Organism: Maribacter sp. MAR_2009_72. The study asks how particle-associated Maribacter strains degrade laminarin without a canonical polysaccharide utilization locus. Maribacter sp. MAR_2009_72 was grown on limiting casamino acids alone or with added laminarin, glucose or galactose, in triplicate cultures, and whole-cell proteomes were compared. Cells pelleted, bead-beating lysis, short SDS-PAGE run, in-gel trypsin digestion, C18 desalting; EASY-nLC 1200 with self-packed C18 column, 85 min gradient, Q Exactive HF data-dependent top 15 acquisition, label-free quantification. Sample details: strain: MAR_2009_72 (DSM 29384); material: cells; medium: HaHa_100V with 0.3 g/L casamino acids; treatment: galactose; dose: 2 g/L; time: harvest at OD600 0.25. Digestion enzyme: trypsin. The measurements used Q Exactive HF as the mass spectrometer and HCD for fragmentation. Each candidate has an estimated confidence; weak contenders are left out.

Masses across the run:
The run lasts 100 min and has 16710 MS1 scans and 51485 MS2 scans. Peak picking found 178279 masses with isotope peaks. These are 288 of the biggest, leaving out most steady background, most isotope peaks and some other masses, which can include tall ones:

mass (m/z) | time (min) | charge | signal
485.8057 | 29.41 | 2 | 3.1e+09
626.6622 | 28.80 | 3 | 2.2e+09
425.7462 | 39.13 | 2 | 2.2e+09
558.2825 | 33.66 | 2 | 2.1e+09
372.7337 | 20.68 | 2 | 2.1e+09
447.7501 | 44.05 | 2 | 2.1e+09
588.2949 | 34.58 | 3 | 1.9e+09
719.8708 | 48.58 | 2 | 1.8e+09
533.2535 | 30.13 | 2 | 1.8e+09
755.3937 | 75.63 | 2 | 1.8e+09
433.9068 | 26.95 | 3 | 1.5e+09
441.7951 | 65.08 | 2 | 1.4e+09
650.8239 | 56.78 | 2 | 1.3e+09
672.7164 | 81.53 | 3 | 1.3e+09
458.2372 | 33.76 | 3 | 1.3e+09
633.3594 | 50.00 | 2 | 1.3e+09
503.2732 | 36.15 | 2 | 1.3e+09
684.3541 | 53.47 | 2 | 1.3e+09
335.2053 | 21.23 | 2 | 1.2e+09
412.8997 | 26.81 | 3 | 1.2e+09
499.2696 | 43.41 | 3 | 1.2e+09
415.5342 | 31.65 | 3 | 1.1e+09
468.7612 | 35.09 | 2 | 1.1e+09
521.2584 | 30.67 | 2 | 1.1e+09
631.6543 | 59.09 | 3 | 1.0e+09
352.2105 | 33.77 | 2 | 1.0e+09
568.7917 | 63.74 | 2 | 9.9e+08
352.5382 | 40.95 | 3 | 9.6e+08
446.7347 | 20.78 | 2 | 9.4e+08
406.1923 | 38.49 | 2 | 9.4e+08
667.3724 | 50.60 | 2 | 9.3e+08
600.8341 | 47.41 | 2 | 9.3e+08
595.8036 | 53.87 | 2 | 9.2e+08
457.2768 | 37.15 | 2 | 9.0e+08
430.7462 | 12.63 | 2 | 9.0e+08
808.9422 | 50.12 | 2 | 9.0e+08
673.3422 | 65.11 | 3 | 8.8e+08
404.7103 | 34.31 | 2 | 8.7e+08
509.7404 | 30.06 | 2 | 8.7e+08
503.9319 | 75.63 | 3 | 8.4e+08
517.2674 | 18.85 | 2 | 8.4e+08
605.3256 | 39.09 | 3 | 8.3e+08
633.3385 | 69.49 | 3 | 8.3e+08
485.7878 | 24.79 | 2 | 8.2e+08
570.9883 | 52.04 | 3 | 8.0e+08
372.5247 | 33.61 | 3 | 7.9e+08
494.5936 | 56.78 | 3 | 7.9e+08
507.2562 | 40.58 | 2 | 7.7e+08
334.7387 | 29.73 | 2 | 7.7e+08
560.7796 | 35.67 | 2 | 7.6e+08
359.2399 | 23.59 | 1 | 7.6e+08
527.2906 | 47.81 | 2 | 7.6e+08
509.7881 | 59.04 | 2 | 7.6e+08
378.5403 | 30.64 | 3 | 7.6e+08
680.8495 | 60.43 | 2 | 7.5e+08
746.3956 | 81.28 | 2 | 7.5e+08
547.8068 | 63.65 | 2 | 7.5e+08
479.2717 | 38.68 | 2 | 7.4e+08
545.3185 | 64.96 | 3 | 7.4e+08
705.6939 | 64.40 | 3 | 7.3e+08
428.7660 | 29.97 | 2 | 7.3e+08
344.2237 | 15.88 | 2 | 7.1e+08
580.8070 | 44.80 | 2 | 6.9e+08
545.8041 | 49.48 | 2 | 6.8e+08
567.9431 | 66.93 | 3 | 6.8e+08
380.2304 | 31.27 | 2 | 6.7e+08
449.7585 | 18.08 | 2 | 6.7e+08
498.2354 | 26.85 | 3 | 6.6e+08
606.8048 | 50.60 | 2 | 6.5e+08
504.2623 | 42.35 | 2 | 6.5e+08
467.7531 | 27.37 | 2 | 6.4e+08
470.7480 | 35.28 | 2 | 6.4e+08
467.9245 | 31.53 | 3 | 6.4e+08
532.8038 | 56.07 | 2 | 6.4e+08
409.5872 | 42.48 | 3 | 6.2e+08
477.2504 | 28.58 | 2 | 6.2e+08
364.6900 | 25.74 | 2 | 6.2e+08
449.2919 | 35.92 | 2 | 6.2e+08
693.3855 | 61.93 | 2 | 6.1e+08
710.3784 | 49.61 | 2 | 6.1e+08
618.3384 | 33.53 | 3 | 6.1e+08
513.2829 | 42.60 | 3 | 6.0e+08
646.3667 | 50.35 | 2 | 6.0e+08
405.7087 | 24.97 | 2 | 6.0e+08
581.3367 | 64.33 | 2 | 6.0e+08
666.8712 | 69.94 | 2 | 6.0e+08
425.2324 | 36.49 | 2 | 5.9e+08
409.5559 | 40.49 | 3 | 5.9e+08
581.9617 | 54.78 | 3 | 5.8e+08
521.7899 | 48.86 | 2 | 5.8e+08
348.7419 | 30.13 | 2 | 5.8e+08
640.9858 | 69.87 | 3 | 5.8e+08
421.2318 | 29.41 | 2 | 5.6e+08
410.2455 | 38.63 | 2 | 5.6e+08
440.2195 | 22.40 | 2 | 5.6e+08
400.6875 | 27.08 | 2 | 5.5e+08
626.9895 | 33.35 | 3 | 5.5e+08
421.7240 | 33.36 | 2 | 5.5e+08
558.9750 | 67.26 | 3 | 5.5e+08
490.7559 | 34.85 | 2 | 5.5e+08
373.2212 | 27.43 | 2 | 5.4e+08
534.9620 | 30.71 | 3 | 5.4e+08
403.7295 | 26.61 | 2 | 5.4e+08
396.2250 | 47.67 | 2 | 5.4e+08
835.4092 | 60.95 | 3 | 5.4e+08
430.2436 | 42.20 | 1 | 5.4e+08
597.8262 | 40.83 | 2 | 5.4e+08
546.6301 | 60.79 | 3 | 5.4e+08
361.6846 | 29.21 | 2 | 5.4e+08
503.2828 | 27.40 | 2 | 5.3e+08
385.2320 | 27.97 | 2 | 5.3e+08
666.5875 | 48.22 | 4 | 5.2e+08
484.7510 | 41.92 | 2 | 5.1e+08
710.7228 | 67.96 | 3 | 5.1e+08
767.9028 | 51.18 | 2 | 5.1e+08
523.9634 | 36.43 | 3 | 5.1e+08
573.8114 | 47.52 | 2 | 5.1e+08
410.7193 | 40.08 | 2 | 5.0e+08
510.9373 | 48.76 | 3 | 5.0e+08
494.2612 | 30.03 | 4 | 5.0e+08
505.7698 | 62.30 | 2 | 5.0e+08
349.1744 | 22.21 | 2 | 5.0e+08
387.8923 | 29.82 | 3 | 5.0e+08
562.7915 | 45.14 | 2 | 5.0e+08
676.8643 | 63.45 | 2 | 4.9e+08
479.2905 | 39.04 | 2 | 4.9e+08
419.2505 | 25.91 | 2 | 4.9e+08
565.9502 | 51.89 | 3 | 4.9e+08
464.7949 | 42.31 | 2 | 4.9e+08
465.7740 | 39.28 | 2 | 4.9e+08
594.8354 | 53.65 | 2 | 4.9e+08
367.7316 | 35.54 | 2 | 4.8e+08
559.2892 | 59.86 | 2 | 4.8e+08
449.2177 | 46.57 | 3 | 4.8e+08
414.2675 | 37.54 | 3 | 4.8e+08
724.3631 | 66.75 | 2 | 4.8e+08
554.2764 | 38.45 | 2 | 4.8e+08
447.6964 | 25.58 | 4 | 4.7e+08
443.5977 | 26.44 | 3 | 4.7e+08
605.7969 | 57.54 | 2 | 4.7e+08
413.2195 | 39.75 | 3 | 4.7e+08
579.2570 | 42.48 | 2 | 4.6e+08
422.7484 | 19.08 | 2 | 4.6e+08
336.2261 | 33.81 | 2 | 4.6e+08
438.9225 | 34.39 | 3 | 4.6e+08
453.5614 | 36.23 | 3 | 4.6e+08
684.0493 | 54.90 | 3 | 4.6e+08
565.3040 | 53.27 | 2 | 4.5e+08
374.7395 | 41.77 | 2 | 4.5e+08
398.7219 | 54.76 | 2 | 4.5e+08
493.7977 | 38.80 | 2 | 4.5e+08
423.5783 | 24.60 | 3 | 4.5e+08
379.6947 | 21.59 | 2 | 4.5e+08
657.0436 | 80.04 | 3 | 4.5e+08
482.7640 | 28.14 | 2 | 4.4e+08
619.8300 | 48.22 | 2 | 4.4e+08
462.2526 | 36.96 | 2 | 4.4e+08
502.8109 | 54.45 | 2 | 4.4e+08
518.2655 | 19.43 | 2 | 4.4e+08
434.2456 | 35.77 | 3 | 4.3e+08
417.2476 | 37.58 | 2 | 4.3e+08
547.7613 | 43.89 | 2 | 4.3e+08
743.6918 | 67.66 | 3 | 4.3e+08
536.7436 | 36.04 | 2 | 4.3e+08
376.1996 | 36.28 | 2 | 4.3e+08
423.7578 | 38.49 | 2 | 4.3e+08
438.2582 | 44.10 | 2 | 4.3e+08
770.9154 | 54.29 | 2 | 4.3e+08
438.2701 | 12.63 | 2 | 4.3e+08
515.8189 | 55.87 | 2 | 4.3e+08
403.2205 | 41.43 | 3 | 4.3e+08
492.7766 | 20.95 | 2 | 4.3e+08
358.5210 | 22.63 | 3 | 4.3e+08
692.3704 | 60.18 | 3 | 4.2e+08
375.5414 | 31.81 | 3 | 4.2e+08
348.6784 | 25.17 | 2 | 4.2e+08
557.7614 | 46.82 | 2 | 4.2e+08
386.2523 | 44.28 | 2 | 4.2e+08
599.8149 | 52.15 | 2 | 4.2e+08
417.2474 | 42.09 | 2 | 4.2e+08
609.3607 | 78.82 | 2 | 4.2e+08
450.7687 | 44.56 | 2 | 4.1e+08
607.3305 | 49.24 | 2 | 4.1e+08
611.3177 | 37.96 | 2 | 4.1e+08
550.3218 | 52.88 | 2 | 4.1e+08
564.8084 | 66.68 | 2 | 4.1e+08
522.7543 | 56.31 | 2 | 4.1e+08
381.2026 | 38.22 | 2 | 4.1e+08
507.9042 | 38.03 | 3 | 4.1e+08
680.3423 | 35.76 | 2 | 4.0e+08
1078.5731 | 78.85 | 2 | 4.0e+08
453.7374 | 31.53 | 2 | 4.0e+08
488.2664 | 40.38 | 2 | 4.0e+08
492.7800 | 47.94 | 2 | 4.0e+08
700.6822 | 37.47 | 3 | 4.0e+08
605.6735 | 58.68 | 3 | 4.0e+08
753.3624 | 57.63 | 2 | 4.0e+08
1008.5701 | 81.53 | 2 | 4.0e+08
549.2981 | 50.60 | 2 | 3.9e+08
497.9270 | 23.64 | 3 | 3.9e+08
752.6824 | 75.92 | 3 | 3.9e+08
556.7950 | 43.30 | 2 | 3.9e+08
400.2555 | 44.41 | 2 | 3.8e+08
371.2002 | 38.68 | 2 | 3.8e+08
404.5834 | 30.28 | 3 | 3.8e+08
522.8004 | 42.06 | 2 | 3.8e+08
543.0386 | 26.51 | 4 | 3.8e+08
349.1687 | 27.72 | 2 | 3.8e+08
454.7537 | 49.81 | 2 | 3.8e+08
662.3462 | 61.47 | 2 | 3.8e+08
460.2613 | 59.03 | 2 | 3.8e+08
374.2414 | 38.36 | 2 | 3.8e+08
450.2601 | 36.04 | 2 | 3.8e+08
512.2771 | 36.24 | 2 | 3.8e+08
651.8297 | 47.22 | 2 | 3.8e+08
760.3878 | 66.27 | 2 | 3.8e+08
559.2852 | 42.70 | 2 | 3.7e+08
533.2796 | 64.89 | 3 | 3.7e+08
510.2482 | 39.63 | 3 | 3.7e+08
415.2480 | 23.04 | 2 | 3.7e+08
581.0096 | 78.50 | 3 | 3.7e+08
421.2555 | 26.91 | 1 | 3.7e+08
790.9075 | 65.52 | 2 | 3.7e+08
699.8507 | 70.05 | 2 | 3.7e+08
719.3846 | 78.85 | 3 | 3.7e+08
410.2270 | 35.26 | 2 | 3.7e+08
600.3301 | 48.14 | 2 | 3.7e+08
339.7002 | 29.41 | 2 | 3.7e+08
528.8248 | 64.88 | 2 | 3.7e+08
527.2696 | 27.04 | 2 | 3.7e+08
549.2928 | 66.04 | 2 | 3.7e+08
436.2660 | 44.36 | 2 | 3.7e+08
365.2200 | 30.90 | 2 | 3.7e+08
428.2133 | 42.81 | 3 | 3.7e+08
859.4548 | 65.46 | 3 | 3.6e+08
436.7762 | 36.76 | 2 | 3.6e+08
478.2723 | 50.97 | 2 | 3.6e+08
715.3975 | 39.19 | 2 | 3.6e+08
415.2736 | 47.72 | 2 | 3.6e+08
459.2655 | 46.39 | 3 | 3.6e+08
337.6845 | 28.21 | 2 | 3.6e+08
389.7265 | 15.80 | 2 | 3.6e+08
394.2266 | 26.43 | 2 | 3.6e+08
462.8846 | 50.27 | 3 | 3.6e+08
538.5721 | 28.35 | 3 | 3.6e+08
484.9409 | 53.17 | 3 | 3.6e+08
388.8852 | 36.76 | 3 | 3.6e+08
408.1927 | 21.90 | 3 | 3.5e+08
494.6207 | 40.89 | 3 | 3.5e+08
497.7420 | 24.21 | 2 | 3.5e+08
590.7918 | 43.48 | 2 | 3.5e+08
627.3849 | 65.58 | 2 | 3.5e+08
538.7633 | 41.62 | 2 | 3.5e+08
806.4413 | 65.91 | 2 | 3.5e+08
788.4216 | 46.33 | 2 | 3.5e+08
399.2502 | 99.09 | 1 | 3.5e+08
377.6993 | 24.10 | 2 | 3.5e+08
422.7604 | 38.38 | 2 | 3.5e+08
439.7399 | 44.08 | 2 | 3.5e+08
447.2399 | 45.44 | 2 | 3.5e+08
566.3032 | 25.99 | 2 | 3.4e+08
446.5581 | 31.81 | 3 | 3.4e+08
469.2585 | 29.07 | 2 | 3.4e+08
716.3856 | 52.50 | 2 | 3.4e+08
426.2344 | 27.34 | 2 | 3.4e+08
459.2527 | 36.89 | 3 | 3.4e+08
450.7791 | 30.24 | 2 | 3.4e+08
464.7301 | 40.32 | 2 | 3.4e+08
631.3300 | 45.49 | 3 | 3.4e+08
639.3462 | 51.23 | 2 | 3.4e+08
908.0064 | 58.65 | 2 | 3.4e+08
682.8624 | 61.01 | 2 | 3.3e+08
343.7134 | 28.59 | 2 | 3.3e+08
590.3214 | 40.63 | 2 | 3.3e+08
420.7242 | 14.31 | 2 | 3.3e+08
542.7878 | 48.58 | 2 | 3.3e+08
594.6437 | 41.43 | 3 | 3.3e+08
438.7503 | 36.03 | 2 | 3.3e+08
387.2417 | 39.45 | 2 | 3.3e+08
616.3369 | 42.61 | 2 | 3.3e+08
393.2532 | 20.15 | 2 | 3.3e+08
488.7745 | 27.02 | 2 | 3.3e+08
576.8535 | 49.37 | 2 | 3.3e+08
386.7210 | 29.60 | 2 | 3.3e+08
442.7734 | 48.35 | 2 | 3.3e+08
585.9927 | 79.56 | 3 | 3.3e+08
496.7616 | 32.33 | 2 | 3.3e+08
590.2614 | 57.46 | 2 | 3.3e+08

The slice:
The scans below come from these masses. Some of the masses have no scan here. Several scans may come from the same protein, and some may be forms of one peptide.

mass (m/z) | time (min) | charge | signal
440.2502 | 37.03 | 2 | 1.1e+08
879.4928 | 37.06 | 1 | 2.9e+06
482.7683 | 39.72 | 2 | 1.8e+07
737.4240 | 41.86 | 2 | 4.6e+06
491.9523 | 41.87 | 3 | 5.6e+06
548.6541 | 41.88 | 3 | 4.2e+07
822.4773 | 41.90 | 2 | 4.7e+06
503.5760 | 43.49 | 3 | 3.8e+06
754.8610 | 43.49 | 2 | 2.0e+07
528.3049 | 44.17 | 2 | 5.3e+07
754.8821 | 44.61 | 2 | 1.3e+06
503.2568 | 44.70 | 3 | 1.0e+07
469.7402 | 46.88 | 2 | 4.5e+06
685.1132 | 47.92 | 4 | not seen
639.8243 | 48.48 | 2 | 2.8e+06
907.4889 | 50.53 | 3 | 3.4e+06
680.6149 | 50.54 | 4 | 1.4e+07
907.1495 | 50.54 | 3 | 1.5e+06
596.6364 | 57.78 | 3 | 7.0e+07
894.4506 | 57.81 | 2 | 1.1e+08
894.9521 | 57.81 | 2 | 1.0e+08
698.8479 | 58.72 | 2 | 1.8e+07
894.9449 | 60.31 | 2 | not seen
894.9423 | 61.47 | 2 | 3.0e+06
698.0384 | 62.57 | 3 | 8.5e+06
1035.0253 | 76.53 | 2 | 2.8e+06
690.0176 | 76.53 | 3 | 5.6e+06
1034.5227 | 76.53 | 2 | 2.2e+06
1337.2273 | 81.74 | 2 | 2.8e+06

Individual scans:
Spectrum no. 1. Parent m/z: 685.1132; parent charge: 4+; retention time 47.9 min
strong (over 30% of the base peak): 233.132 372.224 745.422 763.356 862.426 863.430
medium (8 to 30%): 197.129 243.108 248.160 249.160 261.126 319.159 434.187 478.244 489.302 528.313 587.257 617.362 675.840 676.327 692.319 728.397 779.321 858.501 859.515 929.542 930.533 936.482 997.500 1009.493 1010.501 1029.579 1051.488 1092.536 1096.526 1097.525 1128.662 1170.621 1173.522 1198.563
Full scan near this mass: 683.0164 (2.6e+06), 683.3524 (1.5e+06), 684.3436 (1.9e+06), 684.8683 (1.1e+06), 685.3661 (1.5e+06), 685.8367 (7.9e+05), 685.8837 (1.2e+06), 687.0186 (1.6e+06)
Plausible peptides:
* M(ox)LNAQLVATHKPDQGWAIQQLQTK isolated at M+2	0.75
* M(ox)LN(deam)AQLVATHKPDQGWAIQQLQTK isolated at M+1	0.10
Ions assigned under the best match: 197.129 -> b2-64, 233.132 -> a2, 248.160 -> y2, 261.126 -> b2, 489.302 -> y4, 617.362 -> y5, 728.397 -> y6-17, 745.422 -> y6, 858.501 -> y7, 929.542 -> y8

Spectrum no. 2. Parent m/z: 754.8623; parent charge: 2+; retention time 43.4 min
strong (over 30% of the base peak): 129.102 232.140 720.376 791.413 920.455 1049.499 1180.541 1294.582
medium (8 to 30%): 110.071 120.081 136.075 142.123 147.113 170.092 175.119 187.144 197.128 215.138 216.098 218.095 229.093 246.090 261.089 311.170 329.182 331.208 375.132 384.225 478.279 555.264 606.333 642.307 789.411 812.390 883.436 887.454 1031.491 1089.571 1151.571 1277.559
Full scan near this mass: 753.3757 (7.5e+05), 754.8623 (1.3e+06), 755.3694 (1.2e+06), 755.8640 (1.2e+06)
Plausible peptides:
* ITNMEEANQFVGR	0.99
Ions assigned: 120.081 -> immonium F, 175.119 -> y1, 187.144 -> a2, 197.128 -> b2-18, 215.138 -> b2, 216.098 -> int TN, 218.095 -> int NM-28, 232.140 -> y2, 246.090 -> int NM, 261.089 -> int ME, 311.170 -> b3-18, 329.182 -> b3, 331.208 -> y3, 375.132 -> int NME, 478.279 -> y4, 606.333 -> y5, 720.376 -> y6, 791.413 -> y7, 920.455 -> y8, 1031.491 -> y9-18, 1049.499 -> y9, 1180.541 -> y10, 1294.582 -> y11

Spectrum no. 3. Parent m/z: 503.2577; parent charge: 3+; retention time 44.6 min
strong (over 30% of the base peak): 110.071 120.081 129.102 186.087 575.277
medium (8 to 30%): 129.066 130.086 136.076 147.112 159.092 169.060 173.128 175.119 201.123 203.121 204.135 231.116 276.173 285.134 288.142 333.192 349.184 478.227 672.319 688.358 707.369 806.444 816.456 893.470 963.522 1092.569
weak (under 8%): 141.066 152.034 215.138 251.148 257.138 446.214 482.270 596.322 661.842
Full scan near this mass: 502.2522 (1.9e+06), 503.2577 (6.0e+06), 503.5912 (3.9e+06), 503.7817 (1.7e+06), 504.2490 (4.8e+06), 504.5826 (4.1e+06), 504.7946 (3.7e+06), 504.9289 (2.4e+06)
Plausible peptides:
* GQMVEFKIPESSR	0.99
Ions assigned: 120.081 -> immonium F, 169.060 -> b2-17, 175.119 -> y1, 186.087 -> b2, 203.121 -> int MV-28, 231.116 -> int MV, 276.173 -> int FK, 288.142 -> y5(2+), 349.184 -> y3, 478.227 -> y4, 482.270 -> y8(2+), 575.277 -> y5, 596.322 -> y10(2+), 661.842 -> y11(2+), 688.358 -> y6, 816.456 -> y7, 963.522 -> y8, 1092.569 -> y9

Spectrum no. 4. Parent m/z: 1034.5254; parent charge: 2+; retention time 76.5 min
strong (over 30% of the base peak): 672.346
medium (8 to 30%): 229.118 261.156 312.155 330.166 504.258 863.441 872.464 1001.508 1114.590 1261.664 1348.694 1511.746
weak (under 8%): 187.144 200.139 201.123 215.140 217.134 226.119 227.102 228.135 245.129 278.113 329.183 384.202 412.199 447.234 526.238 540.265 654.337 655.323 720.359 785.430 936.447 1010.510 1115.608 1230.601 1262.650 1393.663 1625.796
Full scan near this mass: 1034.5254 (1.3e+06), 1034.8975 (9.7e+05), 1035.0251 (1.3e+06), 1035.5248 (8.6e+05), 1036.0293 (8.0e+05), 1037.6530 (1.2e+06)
Plausible peptides:
* VETLNYSFLESIPAGWNK	0.99
Ions assigned: 187.144 -> int TL-28, 200.139 -> int LN-28, 201.123 -> a2, 215.140 -> int TL, 226.119 -> int PAG, 228.135 -> int LN, 229.118 -> b2, 261.156 -> y2, 278.113 -> int NY, 312.155 -> b3-18, 329.183 -> int TLN, 330.166 -> b3, 412.199 -> int PAGW, 447.234 -> y3, 504.258 -> y4, 526.238 -> int PAGWN, 540.265 -> b5-17, 655.323 -> y6-17, 672.346 -> y6, 720.359 -> b6, 785.430 -> y7, 872.464 -> y8, 936.447 -> b8-18, 1001.508 -> y9, 1114.590 -> y10, 1261.664 -> y11, 1348.694 -> y12, 1511.746 -> y13, 1625.796 -> y14

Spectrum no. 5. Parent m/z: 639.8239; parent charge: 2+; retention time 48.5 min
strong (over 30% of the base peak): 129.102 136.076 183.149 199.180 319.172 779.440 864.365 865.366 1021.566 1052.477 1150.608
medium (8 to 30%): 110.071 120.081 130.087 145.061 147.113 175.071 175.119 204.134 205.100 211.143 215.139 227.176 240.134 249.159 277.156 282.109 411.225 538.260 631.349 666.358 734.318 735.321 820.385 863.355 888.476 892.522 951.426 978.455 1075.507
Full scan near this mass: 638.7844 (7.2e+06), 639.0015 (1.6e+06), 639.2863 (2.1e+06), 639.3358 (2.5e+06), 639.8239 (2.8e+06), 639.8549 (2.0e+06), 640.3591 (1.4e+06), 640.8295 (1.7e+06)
Plausible peptides:
* IITMMNEELGK	0.99
Ions assigned: 129.102 -> y1-18, 130.087 -> y1-17, 147.113 -> y1, 199.180 -> a2, 204.134 -> y2, 227.176 -> b2, 820.385 -> y7, 951.426 -> y8, 1052.477 -> y9, 1075.507 -> b9
Probable second peptide in the scan: KEELLQYLSR [z=2] - 175.119 -> y1, 666.358 -> y5, 779.440 -> y6, 892.522 -> y7, 1021.566 -> y8, 1150.608 -> y9

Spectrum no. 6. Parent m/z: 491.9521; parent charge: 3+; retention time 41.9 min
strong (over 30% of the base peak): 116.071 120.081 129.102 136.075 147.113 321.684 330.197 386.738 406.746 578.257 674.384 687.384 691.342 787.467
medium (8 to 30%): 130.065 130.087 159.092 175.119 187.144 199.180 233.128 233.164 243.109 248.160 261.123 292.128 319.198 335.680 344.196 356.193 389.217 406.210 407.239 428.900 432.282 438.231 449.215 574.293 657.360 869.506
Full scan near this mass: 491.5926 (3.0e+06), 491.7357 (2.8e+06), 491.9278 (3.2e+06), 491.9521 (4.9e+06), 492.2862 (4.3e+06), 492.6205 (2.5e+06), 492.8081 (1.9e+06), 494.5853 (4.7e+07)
Plausible peptides:
* PYKGQILNQIATK	0.99
Ions assigned: 116.071 -> y2-17(2+), 129.102 -> y1-18, 130.087 -> y1-17, 136.075 -> immonium Y, 147.113 -> y1, 233.128 -> a2, 243.109 -> b2-18, 248.160 -> y2, 261.123 -> b2, 319.198 -> y3, 335.680 -> b6-17(2+), 344.196 -> b6(2+), 356.193 -> int LNQ, 389.217 -> b3, 432.282 -> y4, 574.293 -> b5, 657.360 -> y6-17, 674.384 -> y6, 687.384 -> b6, 787.467 -> y7

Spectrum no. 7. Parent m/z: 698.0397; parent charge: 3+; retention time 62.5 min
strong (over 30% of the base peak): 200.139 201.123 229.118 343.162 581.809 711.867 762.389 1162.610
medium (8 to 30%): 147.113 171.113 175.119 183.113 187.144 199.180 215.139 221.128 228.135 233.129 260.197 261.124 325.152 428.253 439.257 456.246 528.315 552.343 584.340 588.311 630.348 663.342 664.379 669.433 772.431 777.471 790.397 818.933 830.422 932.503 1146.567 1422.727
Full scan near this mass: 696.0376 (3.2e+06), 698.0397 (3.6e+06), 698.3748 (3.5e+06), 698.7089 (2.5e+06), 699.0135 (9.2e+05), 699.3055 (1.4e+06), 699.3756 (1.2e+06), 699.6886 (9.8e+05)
Plausible peptides:
* DLNIITPYPFKNEGETIK	0.99
Ions assigned: 147.113 -> y1, 187.144 -> int IT-28, 200.139 -> int LN-28, 201.123 -> a2, 215.139 -> int IT, 228.135 -> int LN, 229.118 -> b2, 233.129 -> int PY-28, 260.197 -> y2, 261.124 -> int PY, 325.152 -> b3-18, 343.162 -> b3, 428.253 -> a4, 456.246 -> b4, 581.809 -> y10(2+), 663.342 -> y11(2+), 711.867 -> y12(2+), 762.389 -> y13(2+), 790.397 -> y7, 818.933 -> y14(2+), 932.503 -> y16(2+), 1162.610 -> y10, 1422.727 -> y12

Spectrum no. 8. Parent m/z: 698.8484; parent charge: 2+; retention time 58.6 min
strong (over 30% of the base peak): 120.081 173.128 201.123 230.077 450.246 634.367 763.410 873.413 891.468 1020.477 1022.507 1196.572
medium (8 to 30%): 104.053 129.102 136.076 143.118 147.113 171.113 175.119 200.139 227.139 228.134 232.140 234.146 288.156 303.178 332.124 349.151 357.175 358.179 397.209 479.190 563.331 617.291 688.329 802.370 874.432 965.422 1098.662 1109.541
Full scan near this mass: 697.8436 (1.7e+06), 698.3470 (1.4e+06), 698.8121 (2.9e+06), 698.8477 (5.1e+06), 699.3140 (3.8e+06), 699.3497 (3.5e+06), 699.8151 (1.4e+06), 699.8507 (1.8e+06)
Plausible peptides:
* SLSSMQEALFAGR	0.99
Ions assigned: 104.053 -> immonium M, 120.081 -> immonium F, 173.128 -> a2, 175.119 -> y1, 201.123 -> b2, 232.140 -> y2, 288.156 -> b3, 303.178 -> y3, 357.175 -> b4-18, 450.246 -> y4, 563.331 -> y5, 634.367 -> y6, 763.410 -> y7, 891.468 -> y8, 1022.507 -> y9, 1109.541 -> y10, 1196.572 -> y11

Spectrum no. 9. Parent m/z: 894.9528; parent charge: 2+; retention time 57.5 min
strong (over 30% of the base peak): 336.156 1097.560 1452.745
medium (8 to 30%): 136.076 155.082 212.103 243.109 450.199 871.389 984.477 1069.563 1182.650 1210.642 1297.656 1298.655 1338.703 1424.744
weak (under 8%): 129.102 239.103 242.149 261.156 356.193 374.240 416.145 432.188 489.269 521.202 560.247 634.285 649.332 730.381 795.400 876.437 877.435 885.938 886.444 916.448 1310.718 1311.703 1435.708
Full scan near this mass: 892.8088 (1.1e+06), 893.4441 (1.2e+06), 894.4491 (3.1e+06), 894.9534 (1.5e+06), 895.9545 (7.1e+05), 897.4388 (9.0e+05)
Plausible peptides:
* DEINRNELLIQNPGY isolated at M+1	0.99
Ions assigned: 136.076 -> immonium Y, 155.082 -> int PG, 212.103 -> int NP, 239.103 -> y2, 242.149 -> int IQ, 243.109 -> int QN, 336.156 -> y3, 356.193 -> int IQN, 432.188 -> y4-18, 450.199 -> y4, 795.400 -> b14-17(2+), 871.389 -> b7, 885.938 -> parent-17(2+), 886.444 -> parent-17(2+) 13C, 984.477 -> b8, 1069.563 -> a9, 1097.560 -> b9, 1182.650 -> a10, 1210.642 -> b10, 1338.703 -> b11, 1424.744 -> a12, 1435.708 -> b12-17, 1452.745 -> b12

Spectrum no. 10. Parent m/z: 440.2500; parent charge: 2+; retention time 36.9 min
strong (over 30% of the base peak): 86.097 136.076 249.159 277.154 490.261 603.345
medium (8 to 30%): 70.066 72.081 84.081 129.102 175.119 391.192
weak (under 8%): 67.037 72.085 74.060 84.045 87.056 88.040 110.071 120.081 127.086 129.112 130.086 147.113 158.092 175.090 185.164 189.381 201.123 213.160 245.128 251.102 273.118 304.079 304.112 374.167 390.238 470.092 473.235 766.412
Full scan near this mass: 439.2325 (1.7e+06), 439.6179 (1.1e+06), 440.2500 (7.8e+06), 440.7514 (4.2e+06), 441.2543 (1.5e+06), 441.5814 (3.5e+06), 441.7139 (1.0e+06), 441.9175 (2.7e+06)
Plausible peptides:
* LYIVTDR	0.99
Ions assigned: 72.081 -> immonium V, 74.060 -> immonium T, 86.097 -> immonium L/I, 88.040 -> immonium D, 129.112 -> immonium R, 136.076 -> immonium Y, 158.092 -> y1-17, 175.119 -> y1, 185.164 -> int IV-28, 201.123 -> int VT, 213.160 -> int IV, 249.159 -> a2, 273.118 -> y2-17, 277.154 -> b2, 374.167 -> y3-17, 390.238 -> b3, 391.192 -> y3, 473.235 -> y4-17, 490.261 -> y4, 603.345 -> y5, 766.412 -> y6

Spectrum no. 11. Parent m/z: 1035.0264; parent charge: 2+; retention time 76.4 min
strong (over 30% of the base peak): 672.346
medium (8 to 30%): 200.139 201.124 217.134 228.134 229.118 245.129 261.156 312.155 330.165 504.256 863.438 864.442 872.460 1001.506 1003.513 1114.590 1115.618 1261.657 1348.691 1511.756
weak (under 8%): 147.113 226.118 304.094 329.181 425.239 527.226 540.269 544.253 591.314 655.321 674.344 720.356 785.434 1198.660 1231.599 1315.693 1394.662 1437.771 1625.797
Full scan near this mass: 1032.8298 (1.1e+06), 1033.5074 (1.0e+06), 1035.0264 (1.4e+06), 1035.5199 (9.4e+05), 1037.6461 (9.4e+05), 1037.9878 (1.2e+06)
Plausible peptides:
* VETLNYSFLESIPAGWNK isolated at M+1	0.99
Ions assigned: 147.113 -> y1, 200.139 -> int LN-28, 201.124 -> a2, 226.118 -> int PAG, 228.134 -> int LN, 229.118 -> b2, 261.156 -> y2, 312.155 -> b3-18, 329.181 -> int TLN, 330.165 -> b3, 425.239 -> b4-18, 504.256 -> y4, 540.269 -> b5-17, 655.321 -> y6-17, 672.346 -> y6, 720.356 -> b6, 785.434 -> y7, 872.460 -> y8, 1001.506 -> y9, 1114.590 -> y10, 1261.657 -> y11, 1348.691 -> y12, 1511.756 -> y13, 1625.797 -> y14

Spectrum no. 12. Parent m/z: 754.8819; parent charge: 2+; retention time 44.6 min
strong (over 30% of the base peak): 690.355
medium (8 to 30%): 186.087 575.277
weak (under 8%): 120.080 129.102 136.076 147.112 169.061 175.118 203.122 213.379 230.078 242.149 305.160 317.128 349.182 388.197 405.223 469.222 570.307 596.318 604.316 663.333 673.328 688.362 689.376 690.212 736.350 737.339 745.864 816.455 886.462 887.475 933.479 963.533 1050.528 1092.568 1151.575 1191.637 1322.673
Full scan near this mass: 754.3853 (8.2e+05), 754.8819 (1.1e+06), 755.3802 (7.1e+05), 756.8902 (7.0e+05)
Plausible peptides:
* GQMVEFKIPESSR isolated at M+1	0.99
Ions assigned: 120.080 -> immonium F, 169.061 -> b2-17, 175.118 -> y1, 186.087 -> b2, 317.128 -> b3, 349.182 -> y3, 575.277 -> y5, 596.318 -> y10(2+), 688.362 -> y6, 745.864 -> parent-17(2+), 816.455 -> y7, 933.479 -> b8, 963.533 -> y8, 1092.568 -> y9, 1191.637 -> y10, 1322.673 -> y11

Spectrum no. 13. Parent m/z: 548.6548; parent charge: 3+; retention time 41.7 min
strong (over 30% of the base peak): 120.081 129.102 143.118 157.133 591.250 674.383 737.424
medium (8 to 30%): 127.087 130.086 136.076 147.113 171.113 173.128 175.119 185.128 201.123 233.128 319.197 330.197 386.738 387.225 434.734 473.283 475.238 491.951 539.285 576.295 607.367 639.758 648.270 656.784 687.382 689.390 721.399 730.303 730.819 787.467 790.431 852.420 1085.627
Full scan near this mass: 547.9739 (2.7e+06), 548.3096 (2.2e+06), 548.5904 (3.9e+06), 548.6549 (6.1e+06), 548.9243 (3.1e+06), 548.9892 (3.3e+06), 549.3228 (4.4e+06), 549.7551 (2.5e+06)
Relative to scan 6, the neutral mass is about 170.11 Da heavier. The two peak together, so the shorter may have broken off the longer in the ion source. Shared peaks include scan 6's y1, y3, y6 and y7.
Plausible peptides:
* GIPYKGQILNQIATK	0.99
Ions assigned: 129.102 -> y1-18, 130.086 -> y1-17, 136.076 -> immonium Y, 143.118 -> a2, 147.113 -> y1, 171.113 -> b2, 319.197 -> y3, 491.951 -> y13(3+), 607.367 -> y11(2+), 674.383 -> y6, 687.382 -> int PYKGQI, 737.424 -> y13(2+), 787.467 -> y7, 1085.627 -> y10

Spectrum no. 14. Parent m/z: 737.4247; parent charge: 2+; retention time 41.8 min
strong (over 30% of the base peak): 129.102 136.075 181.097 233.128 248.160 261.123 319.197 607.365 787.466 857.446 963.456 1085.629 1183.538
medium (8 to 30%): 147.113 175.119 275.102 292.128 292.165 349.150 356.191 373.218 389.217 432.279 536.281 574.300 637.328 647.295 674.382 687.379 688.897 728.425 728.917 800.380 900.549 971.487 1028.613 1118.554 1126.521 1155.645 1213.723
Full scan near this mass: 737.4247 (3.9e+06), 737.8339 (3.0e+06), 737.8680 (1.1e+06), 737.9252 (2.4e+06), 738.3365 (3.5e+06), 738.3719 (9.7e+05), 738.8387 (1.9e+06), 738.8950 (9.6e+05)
Same neutral mass as scan 6, in a different charge state and at about the same time. Recurring here: scan 6's b5, b6, y1, y2, y3, y4, y6 and y7.
Plausible peptides:
* PYKGQILNQIATK	0.99
Ions assigned: 129.102 -> y1-18, 136.075 -> immonium Y, 147.113 -> y1, 233.128 -> a2, 248.160 -> y2, 261.123 -> b2, 292.165 -> int YK, 319.197 -> y3, 356.191 -> int LNQ, 389.217 -> b3, 432.279 -> y4, 574.300 -> b5, 607.365 -> y11(2+), 674.382 -> y6, 687.379 -> b6, 688.897 -> y12(2+), 728.425 -> parent-18(2+), 787.466 -> y7, 900.549 -> y8, 1028.613 -> y9, 1085.629 -> y10, 1155.645 -> b10, 1213.723 -> y11

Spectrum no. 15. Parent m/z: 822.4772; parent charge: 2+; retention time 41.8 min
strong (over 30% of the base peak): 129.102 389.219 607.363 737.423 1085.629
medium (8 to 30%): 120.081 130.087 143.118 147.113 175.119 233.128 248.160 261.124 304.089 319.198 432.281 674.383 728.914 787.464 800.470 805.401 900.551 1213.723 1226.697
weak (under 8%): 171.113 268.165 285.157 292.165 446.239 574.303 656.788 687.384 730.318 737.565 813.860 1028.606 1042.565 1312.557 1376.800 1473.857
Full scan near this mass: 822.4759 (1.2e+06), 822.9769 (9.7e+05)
Same neutral mass as scan 13, at another charge and at about the same time. Shared peaks include that scan's b2, y1, y3, y6, y7, y10, y11(2+) and y13(2+).
Plausible peptides:
* GIPYKGQILNQIATK	0.99
Ions assigned: 129.102 -> y1-18, 130.087 -> y1-17, 143.118 -> a2, 147.113 -> y1, 171.113 -> b2, 233.128 -> int PY-28, 248.160 -> y2, 261.124 -> int PY, 268.165 -> b3, 292.165 -> int YK, 319.198 -> y3, 389.219 -> int PYK, 432.281 -> y4, 446.239 -> int PYKG, 607.363 -> y11(2+), 674.383 -> y6, 687.384 -> int PYKGQI, 728.914 -> y13-17(2+), 737.423 -> y13(2+), 787.464 -> y7, 900.551 -> y8, 1028.606 -> y9, 1085.629 -> y10, 1213.723 -> y11

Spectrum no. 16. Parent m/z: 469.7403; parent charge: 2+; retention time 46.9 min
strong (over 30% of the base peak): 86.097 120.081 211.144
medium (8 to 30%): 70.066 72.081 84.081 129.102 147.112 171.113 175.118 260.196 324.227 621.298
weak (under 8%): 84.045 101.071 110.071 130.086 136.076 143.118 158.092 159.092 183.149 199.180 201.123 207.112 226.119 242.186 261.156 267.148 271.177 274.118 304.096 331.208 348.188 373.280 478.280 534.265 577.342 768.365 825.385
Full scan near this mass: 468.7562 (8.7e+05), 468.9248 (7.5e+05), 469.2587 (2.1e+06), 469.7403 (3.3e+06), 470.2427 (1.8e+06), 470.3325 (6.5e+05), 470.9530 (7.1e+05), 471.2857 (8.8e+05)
Plausible peptides:
* LGFSWSNK	0.99
Ions assigned: 84.081 -> immonium K-17, 86.097 -> immonium L/I, 120.081 -> immonium F, 129.102 -> y1-18, 130.086 -> y1-17, 143.118 -> a2, 147.112 -> y1, 159.092 -> immonium W, 171.113 -> b2, 261.156 -> y2, 274.118 -> int SW, 348.188 -> y3, 534.265 -> y4, 621.298 -> y5, 768.365 -> y6, 825.385 -> y7

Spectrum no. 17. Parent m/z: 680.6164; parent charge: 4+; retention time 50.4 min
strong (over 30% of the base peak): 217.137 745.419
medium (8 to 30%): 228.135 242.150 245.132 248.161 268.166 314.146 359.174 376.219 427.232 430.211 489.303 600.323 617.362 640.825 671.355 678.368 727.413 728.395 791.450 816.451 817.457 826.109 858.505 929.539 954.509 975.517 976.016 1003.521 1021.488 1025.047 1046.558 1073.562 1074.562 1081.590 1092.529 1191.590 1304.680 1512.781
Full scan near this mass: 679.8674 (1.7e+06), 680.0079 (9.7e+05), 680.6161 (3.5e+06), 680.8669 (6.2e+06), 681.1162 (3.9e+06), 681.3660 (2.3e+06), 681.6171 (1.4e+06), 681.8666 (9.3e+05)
Plausible peptides:
* MLNAQLVATHKPDQGWAIQQLQTK	0.99
Ions assigned: 217.137 -> a2, 228.135 -> int LN, 242.150 -> int QL, 245.132 -> b2, 248.161 -> y2, 314.146 -> int NAQ, 359.174 -> b3, 376.219 -> y3, 427.232 -> int LNAQ, 430.211 -> b4, 489.303 -> y4, 617.362 -> y5, 671.355 -> b6, 727.413 -> y6-18, 728.395 -> y6-17, 745.419 -> y6, 858.505 -> y7, 929.539 -> y8, 975.517 -> y17(2+), 976.016 -> y17(2+) 13C, 1025.047 -> y18(2+), 1081.590 -> y19(2+), 1512.781 -> y13

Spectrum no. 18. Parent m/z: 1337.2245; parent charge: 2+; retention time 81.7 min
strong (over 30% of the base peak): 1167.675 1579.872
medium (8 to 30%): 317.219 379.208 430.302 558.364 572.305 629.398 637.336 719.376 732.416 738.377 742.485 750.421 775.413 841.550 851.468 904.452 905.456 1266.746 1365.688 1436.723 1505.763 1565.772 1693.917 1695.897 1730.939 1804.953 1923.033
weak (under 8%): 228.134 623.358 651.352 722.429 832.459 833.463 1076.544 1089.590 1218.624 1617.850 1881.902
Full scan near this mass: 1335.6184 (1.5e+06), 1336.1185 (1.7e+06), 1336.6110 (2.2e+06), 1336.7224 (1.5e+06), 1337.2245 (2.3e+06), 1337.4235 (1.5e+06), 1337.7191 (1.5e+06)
Plausible peptides:
* GIGLYFVTQNPTDVPNDVLAQLGLK isolated at M+1	0.99
Ions assigned: 228.134 -> b3, 317.219 -> y3, 430.302 -> y4, 558.364 -> y5, 623.358 -> a6, 629.398 -> y6, 651.352 -> b6, 722.429 -> a7, 732.416 -> b7-18, 742.485 -> y7, 750.421 -> b7, 833.463 -> b8-18, 841.550 -> y8, 851.468 -> b8, 1076.544 -> b10-17, 1167.675 -> y11, 1266.746 -> y12, 1505.763 -> b14, 1579.872 -> y15, 1693.917 -> y16, 1804.953 -> y17-17, 1923.033 -> y18

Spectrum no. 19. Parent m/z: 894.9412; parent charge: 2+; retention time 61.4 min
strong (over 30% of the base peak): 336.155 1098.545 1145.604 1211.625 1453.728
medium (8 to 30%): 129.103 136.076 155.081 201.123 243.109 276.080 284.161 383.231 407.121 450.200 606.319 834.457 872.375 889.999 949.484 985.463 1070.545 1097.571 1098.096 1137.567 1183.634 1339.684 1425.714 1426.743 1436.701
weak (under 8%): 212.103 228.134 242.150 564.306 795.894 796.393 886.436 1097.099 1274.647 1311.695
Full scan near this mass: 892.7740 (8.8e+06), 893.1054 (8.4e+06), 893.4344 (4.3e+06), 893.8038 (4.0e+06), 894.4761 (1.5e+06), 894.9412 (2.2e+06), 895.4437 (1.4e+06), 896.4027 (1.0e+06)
Plausible peptides:
* DEIN(deam)RNELLIQNPGY	0.45
* DEINRN(deam)ELLIQNPGY	0.40
Ions assigned under the best match: 136.076 -> immonium Y, 155.081 -> int PG, 212.103 -> int NP, 242.150 -> int IQ, 243.109 -> int QN, 336.155 -> y3, 450.200 -> y4, 606.319 -> b10(2+), 795.894 -> b14-17(2+), 796.393 -> b14-17(2+) 13C, 872.375 -> b7, 886.436 -> parent-17(2+), 985.463 -> b8, 1070.545 -> a9, 1098.545 -> b9, 1183.634 -> a10, 1211.625 -> b10, 1311.695 -> a11, 1339.684 -> b11, 1436.701 -> b12-17, 1453.728 -> b12

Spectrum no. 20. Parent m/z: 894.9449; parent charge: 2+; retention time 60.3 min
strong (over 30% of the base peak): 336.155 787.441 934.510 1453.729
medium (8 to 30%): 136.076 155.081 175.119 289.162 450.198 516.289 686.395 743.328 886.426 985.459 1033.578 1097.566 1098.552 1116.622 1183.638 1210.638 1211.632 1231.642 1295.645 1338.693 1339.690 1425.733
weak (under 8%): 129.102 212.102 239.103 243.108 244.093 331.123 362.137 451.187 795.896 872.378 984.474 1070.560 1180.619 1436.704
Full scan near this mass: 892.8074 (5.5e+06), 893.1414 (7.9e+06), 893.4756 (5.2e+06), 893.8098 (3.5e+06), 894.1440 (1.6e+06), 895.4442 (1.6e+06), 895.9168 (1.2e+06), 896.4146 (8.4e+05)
Plausible peptides:
* DEINRN(deam)ELLIQNPGY	0.65
* DEIN(deam)RNELLIQNPGY	0.30
Ions assigned under the best match: 136.076 -> immonium Y, 155.081 -> int PG, 212.102 -> int NP, 239.103 -> y2, 243.108 -> int QN, 336.155 -> y3, 450.198 -> y4, 743.328 -> b6, 795.896 -> b14-17(2+), 872.378 -> b7, 886.426 -> parent-17(2+), 985.459 -> b8, 1098.552 -> b9, 1183.638 -> a10, 1211.632 -> b10, 1339.690 -> b11, 1425.733 -> a12, 1436.704 -> b12-17, 1453.729 -> b12

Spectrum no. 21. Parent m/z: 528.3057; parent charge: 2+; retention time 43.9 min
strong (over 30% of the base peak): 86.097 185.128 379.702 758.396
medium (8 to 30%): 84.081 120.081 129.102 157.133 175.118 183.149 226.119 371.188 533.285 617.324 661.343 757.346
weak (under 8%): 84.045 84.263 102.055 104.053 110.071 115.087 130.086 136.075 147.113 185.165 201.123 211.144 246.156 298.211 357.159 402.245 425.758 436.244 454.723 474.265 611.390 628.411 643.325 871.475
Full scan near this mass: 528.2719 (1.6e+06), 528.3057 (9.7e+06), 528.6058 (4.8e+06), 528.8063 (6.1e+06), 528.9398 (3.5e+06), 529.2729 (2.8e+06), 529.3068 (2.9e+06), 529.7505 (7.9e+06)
Plausible peptides:
* ALIPQMVQR	0.99
Ions assigned: 84.045 -> immonium Q-17, 86.097 -> immonium L/I, 104.053 -> immonium M, 157.133 -> a2, 175.118 -> y1, 183.149 -> int IP-28, 185.128 -> b2, 211.144 -> int IP, 226.119 -> int PQ, 298.211 -> b3, 357.159 -> int PQM, 371.188 -> y6-17(2+), 379.702 -> y6(2+), 402.245 -> y3, 436.244 -> y7(2+), 533.285 -> y4, 661.343 -> y5, 758.396 -> y6, 871.475 -> y7

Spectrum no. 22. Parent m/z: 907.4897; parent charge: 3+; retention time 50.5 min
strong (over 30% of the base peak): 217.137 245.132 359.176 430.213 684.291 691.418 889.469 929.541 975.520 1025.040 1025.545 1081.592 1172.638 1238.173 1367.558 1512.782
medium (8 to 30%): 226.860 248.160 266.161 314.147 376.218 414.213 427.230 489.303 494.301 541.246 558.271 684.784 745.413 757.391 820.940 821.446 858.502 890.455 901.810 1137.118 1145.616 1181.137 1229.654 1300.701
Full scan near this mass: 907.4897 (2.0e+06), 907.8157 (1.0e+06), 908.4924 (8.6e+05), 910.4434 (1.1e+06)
Plausible peptides:
* MLNAQLVATHKPDQGWAIQQLQTK isolated at M+1	0.99
Ions assigned: 217.137 -> a2, 245.132 -> b2, 248.160 -> y2, 266.161 -> int HK, 314.147 -> int NAQ, 359.176 -> b3, 376.218 -> y3, 427.230 -> int LNAQ, 430.213 -> b4, 489.303 -> y4, 541.246 -> b5-17, 558.271 -> b5, 745.413 -> y6, 820.940 -> y14(2+), 821.446 -> y14(2+) 13C, 858.502 -> y7, 889.469 -> y15(2+), 929.541 -> y8, 975.520 -> y17(2+), 1025.040 -> y18(2+), 1025.545 -> y18(2+) 13C, 1081.592 -> y19(2+), 1145.616 -> y20(2+), 1172.638 -> y10, 1181.137 -> y21(2+), 1229.654 -> y22-17(2+), 1300.701 -> y11, 1512.782 -> y13

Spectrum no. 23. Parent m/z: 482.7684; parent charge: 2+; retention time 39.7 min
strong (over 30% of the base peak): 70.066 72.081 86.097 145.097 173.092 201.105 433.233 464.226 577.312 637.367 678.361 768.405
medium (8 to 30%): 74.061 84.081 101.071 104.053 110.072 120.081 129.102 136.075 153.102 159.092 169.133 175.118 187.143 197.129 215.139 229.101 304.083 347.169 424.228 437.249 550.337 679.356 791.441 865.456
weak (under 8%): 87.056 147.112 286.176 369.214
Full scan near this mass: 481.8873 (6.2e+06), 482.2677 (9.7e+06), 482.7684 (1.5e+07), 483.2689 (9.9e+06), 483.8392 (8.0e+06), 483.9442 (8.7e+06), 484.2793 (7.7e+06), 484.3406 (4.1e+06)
Plausible peptides:
* VPMSIVYR	0.99
Ions assigned: 70.066 -> immonium P, 72.081 -> immonium V, 86.097 -> immonium L/I, 104.053 -> immonium M, 136.075 -> immonium Y, 169.133 -> a2, 175.118 -> y1, 197.129 -> b2, 201.105 -> int PM-28, 229.101 -> int PM, 424.228 -> y7-18(2+), 433.233 -> y7(2+), 437.249 -> y3, 550.337 -> y4, 637.367 -> y5, 768.405 -> y6, 865.456 -> y7

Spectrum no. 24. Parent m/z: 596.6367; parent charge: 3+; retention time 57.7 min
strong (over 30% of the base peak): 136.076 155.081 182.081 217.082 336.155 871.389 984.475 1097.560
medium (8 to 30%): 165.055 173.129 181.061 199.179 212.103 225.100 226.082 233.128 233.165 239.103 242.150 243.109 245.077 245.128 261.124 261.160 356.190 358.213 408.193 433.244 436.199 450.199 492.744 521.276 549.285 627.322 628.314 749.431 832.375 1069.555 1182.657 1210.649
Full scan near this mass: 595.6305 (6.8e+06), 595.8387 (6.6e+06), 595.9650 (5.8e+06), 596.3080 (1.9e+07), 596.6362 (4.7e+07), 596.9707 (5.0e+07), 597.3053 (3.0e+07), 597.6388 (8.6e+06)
Plausible peptides:
* DEINRNELLIQNPGY	0.99
Ions assigned: 136.076 -> immonium Y, 155.081 -> int PG, 182.081 -> y1, 212.103 -> int NP, 217.082 -> a2, 239.103 -> y2, 242.150 -> int IQ, 243.109 -> int QN, 245.077 -> b2, 336.155 -> y3, 356.190 -> int IQN, 436.199 -> b7(2+), 450.199 -> y4, 492.744 -> b8(2+), 549.285 -> b9(2+), 871.389 -> b7, 984.475 -> b8, 1097.560 -> b9, 1210.649 -> b10

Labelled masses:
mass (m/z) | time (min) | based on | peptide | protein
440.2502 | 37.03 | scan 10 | LYIVTDR | -
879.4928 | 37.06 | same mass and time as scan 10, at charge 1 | LYIVTDR | -
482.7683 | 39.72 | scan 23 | VPMSIVYR | -
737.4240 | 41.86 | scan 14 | PYKGQILNQIATK | purC
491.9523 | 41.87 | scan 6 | PYKGQILNQIATK | purC
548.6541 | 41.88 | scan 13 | GIPYKGQILNQIATK | purC
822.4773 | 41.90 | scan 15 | GIPYKGQILNQIATK | purC
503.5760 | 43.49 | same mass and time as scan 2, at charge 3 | ITNMEEANQFVGR | -
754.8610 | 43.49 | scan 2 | ITNMEEANQFVGR | -
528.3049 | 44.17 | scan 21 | ALIPQMVQR | -
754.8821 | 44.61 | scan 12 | GQMVEFKIPESSR isolated at M+1 | -
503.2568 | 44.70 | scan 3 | GQMVEFKIPESSR | -
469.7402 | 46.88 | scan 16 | LGFSWSNK | -
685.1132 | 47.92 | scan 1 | M(ox)LNAQLVATHKPDQGWAIQQLQTK isolated at M+2 (uncertain) | -
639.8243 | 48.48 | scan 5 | IITMMNEELGK | -
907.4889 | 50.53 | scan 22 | MLNAQLVATHKPDQGWAIQQLQTK isolated at M+1 | -
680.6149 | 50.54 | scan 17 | MLNAQLVATHKPDQGWAIQQLQTK | -
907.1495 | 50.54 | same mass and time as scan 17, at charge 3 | MLNAQLVATHKPDQGWAIQQLQTK | -
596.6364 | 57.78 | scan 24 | DEINRNELLIQNPGY | -
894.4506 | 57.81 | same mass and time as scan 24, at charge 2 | DEINRNELLIQNPGY | -
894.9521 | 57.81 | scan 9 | DEINRNELLIQNPGY isolated at M+1 | -
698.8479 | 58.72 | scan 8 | SLSSMQEALFAGR | -
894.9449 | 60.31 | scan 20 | DEINRN(deam)ELLIQNPGY (site uncertain) | -
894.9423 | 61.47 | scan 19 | DEIN(deam)RNELLIQNPGY (site uncertain) | -
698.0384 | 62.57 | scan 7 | DLNIITPYPFKNEGETIK | -
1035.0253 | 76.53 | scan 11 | VETLNYSFLESIPAGWNK isolated at M+1 | -
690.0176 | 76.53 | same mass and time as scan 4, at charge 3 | VETLNYSFLESIPAGWNK | -
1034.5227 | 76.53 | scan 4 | VETLNYSFLESIPAGWNK | -
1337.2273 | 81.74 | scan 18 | GIGLYFVTQNPTDVPNDVLAQLGLK isolated at M+1 | -

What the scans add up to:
- Scans 6, 13, 14 and 15: 2 peptides of Phosphoribosylaminoimidazole-succinocarboxamide synthase (purC, A0A223V0L7, Maribacter cobaltidurans). These scans cover residues 52-66 of its 317 residues.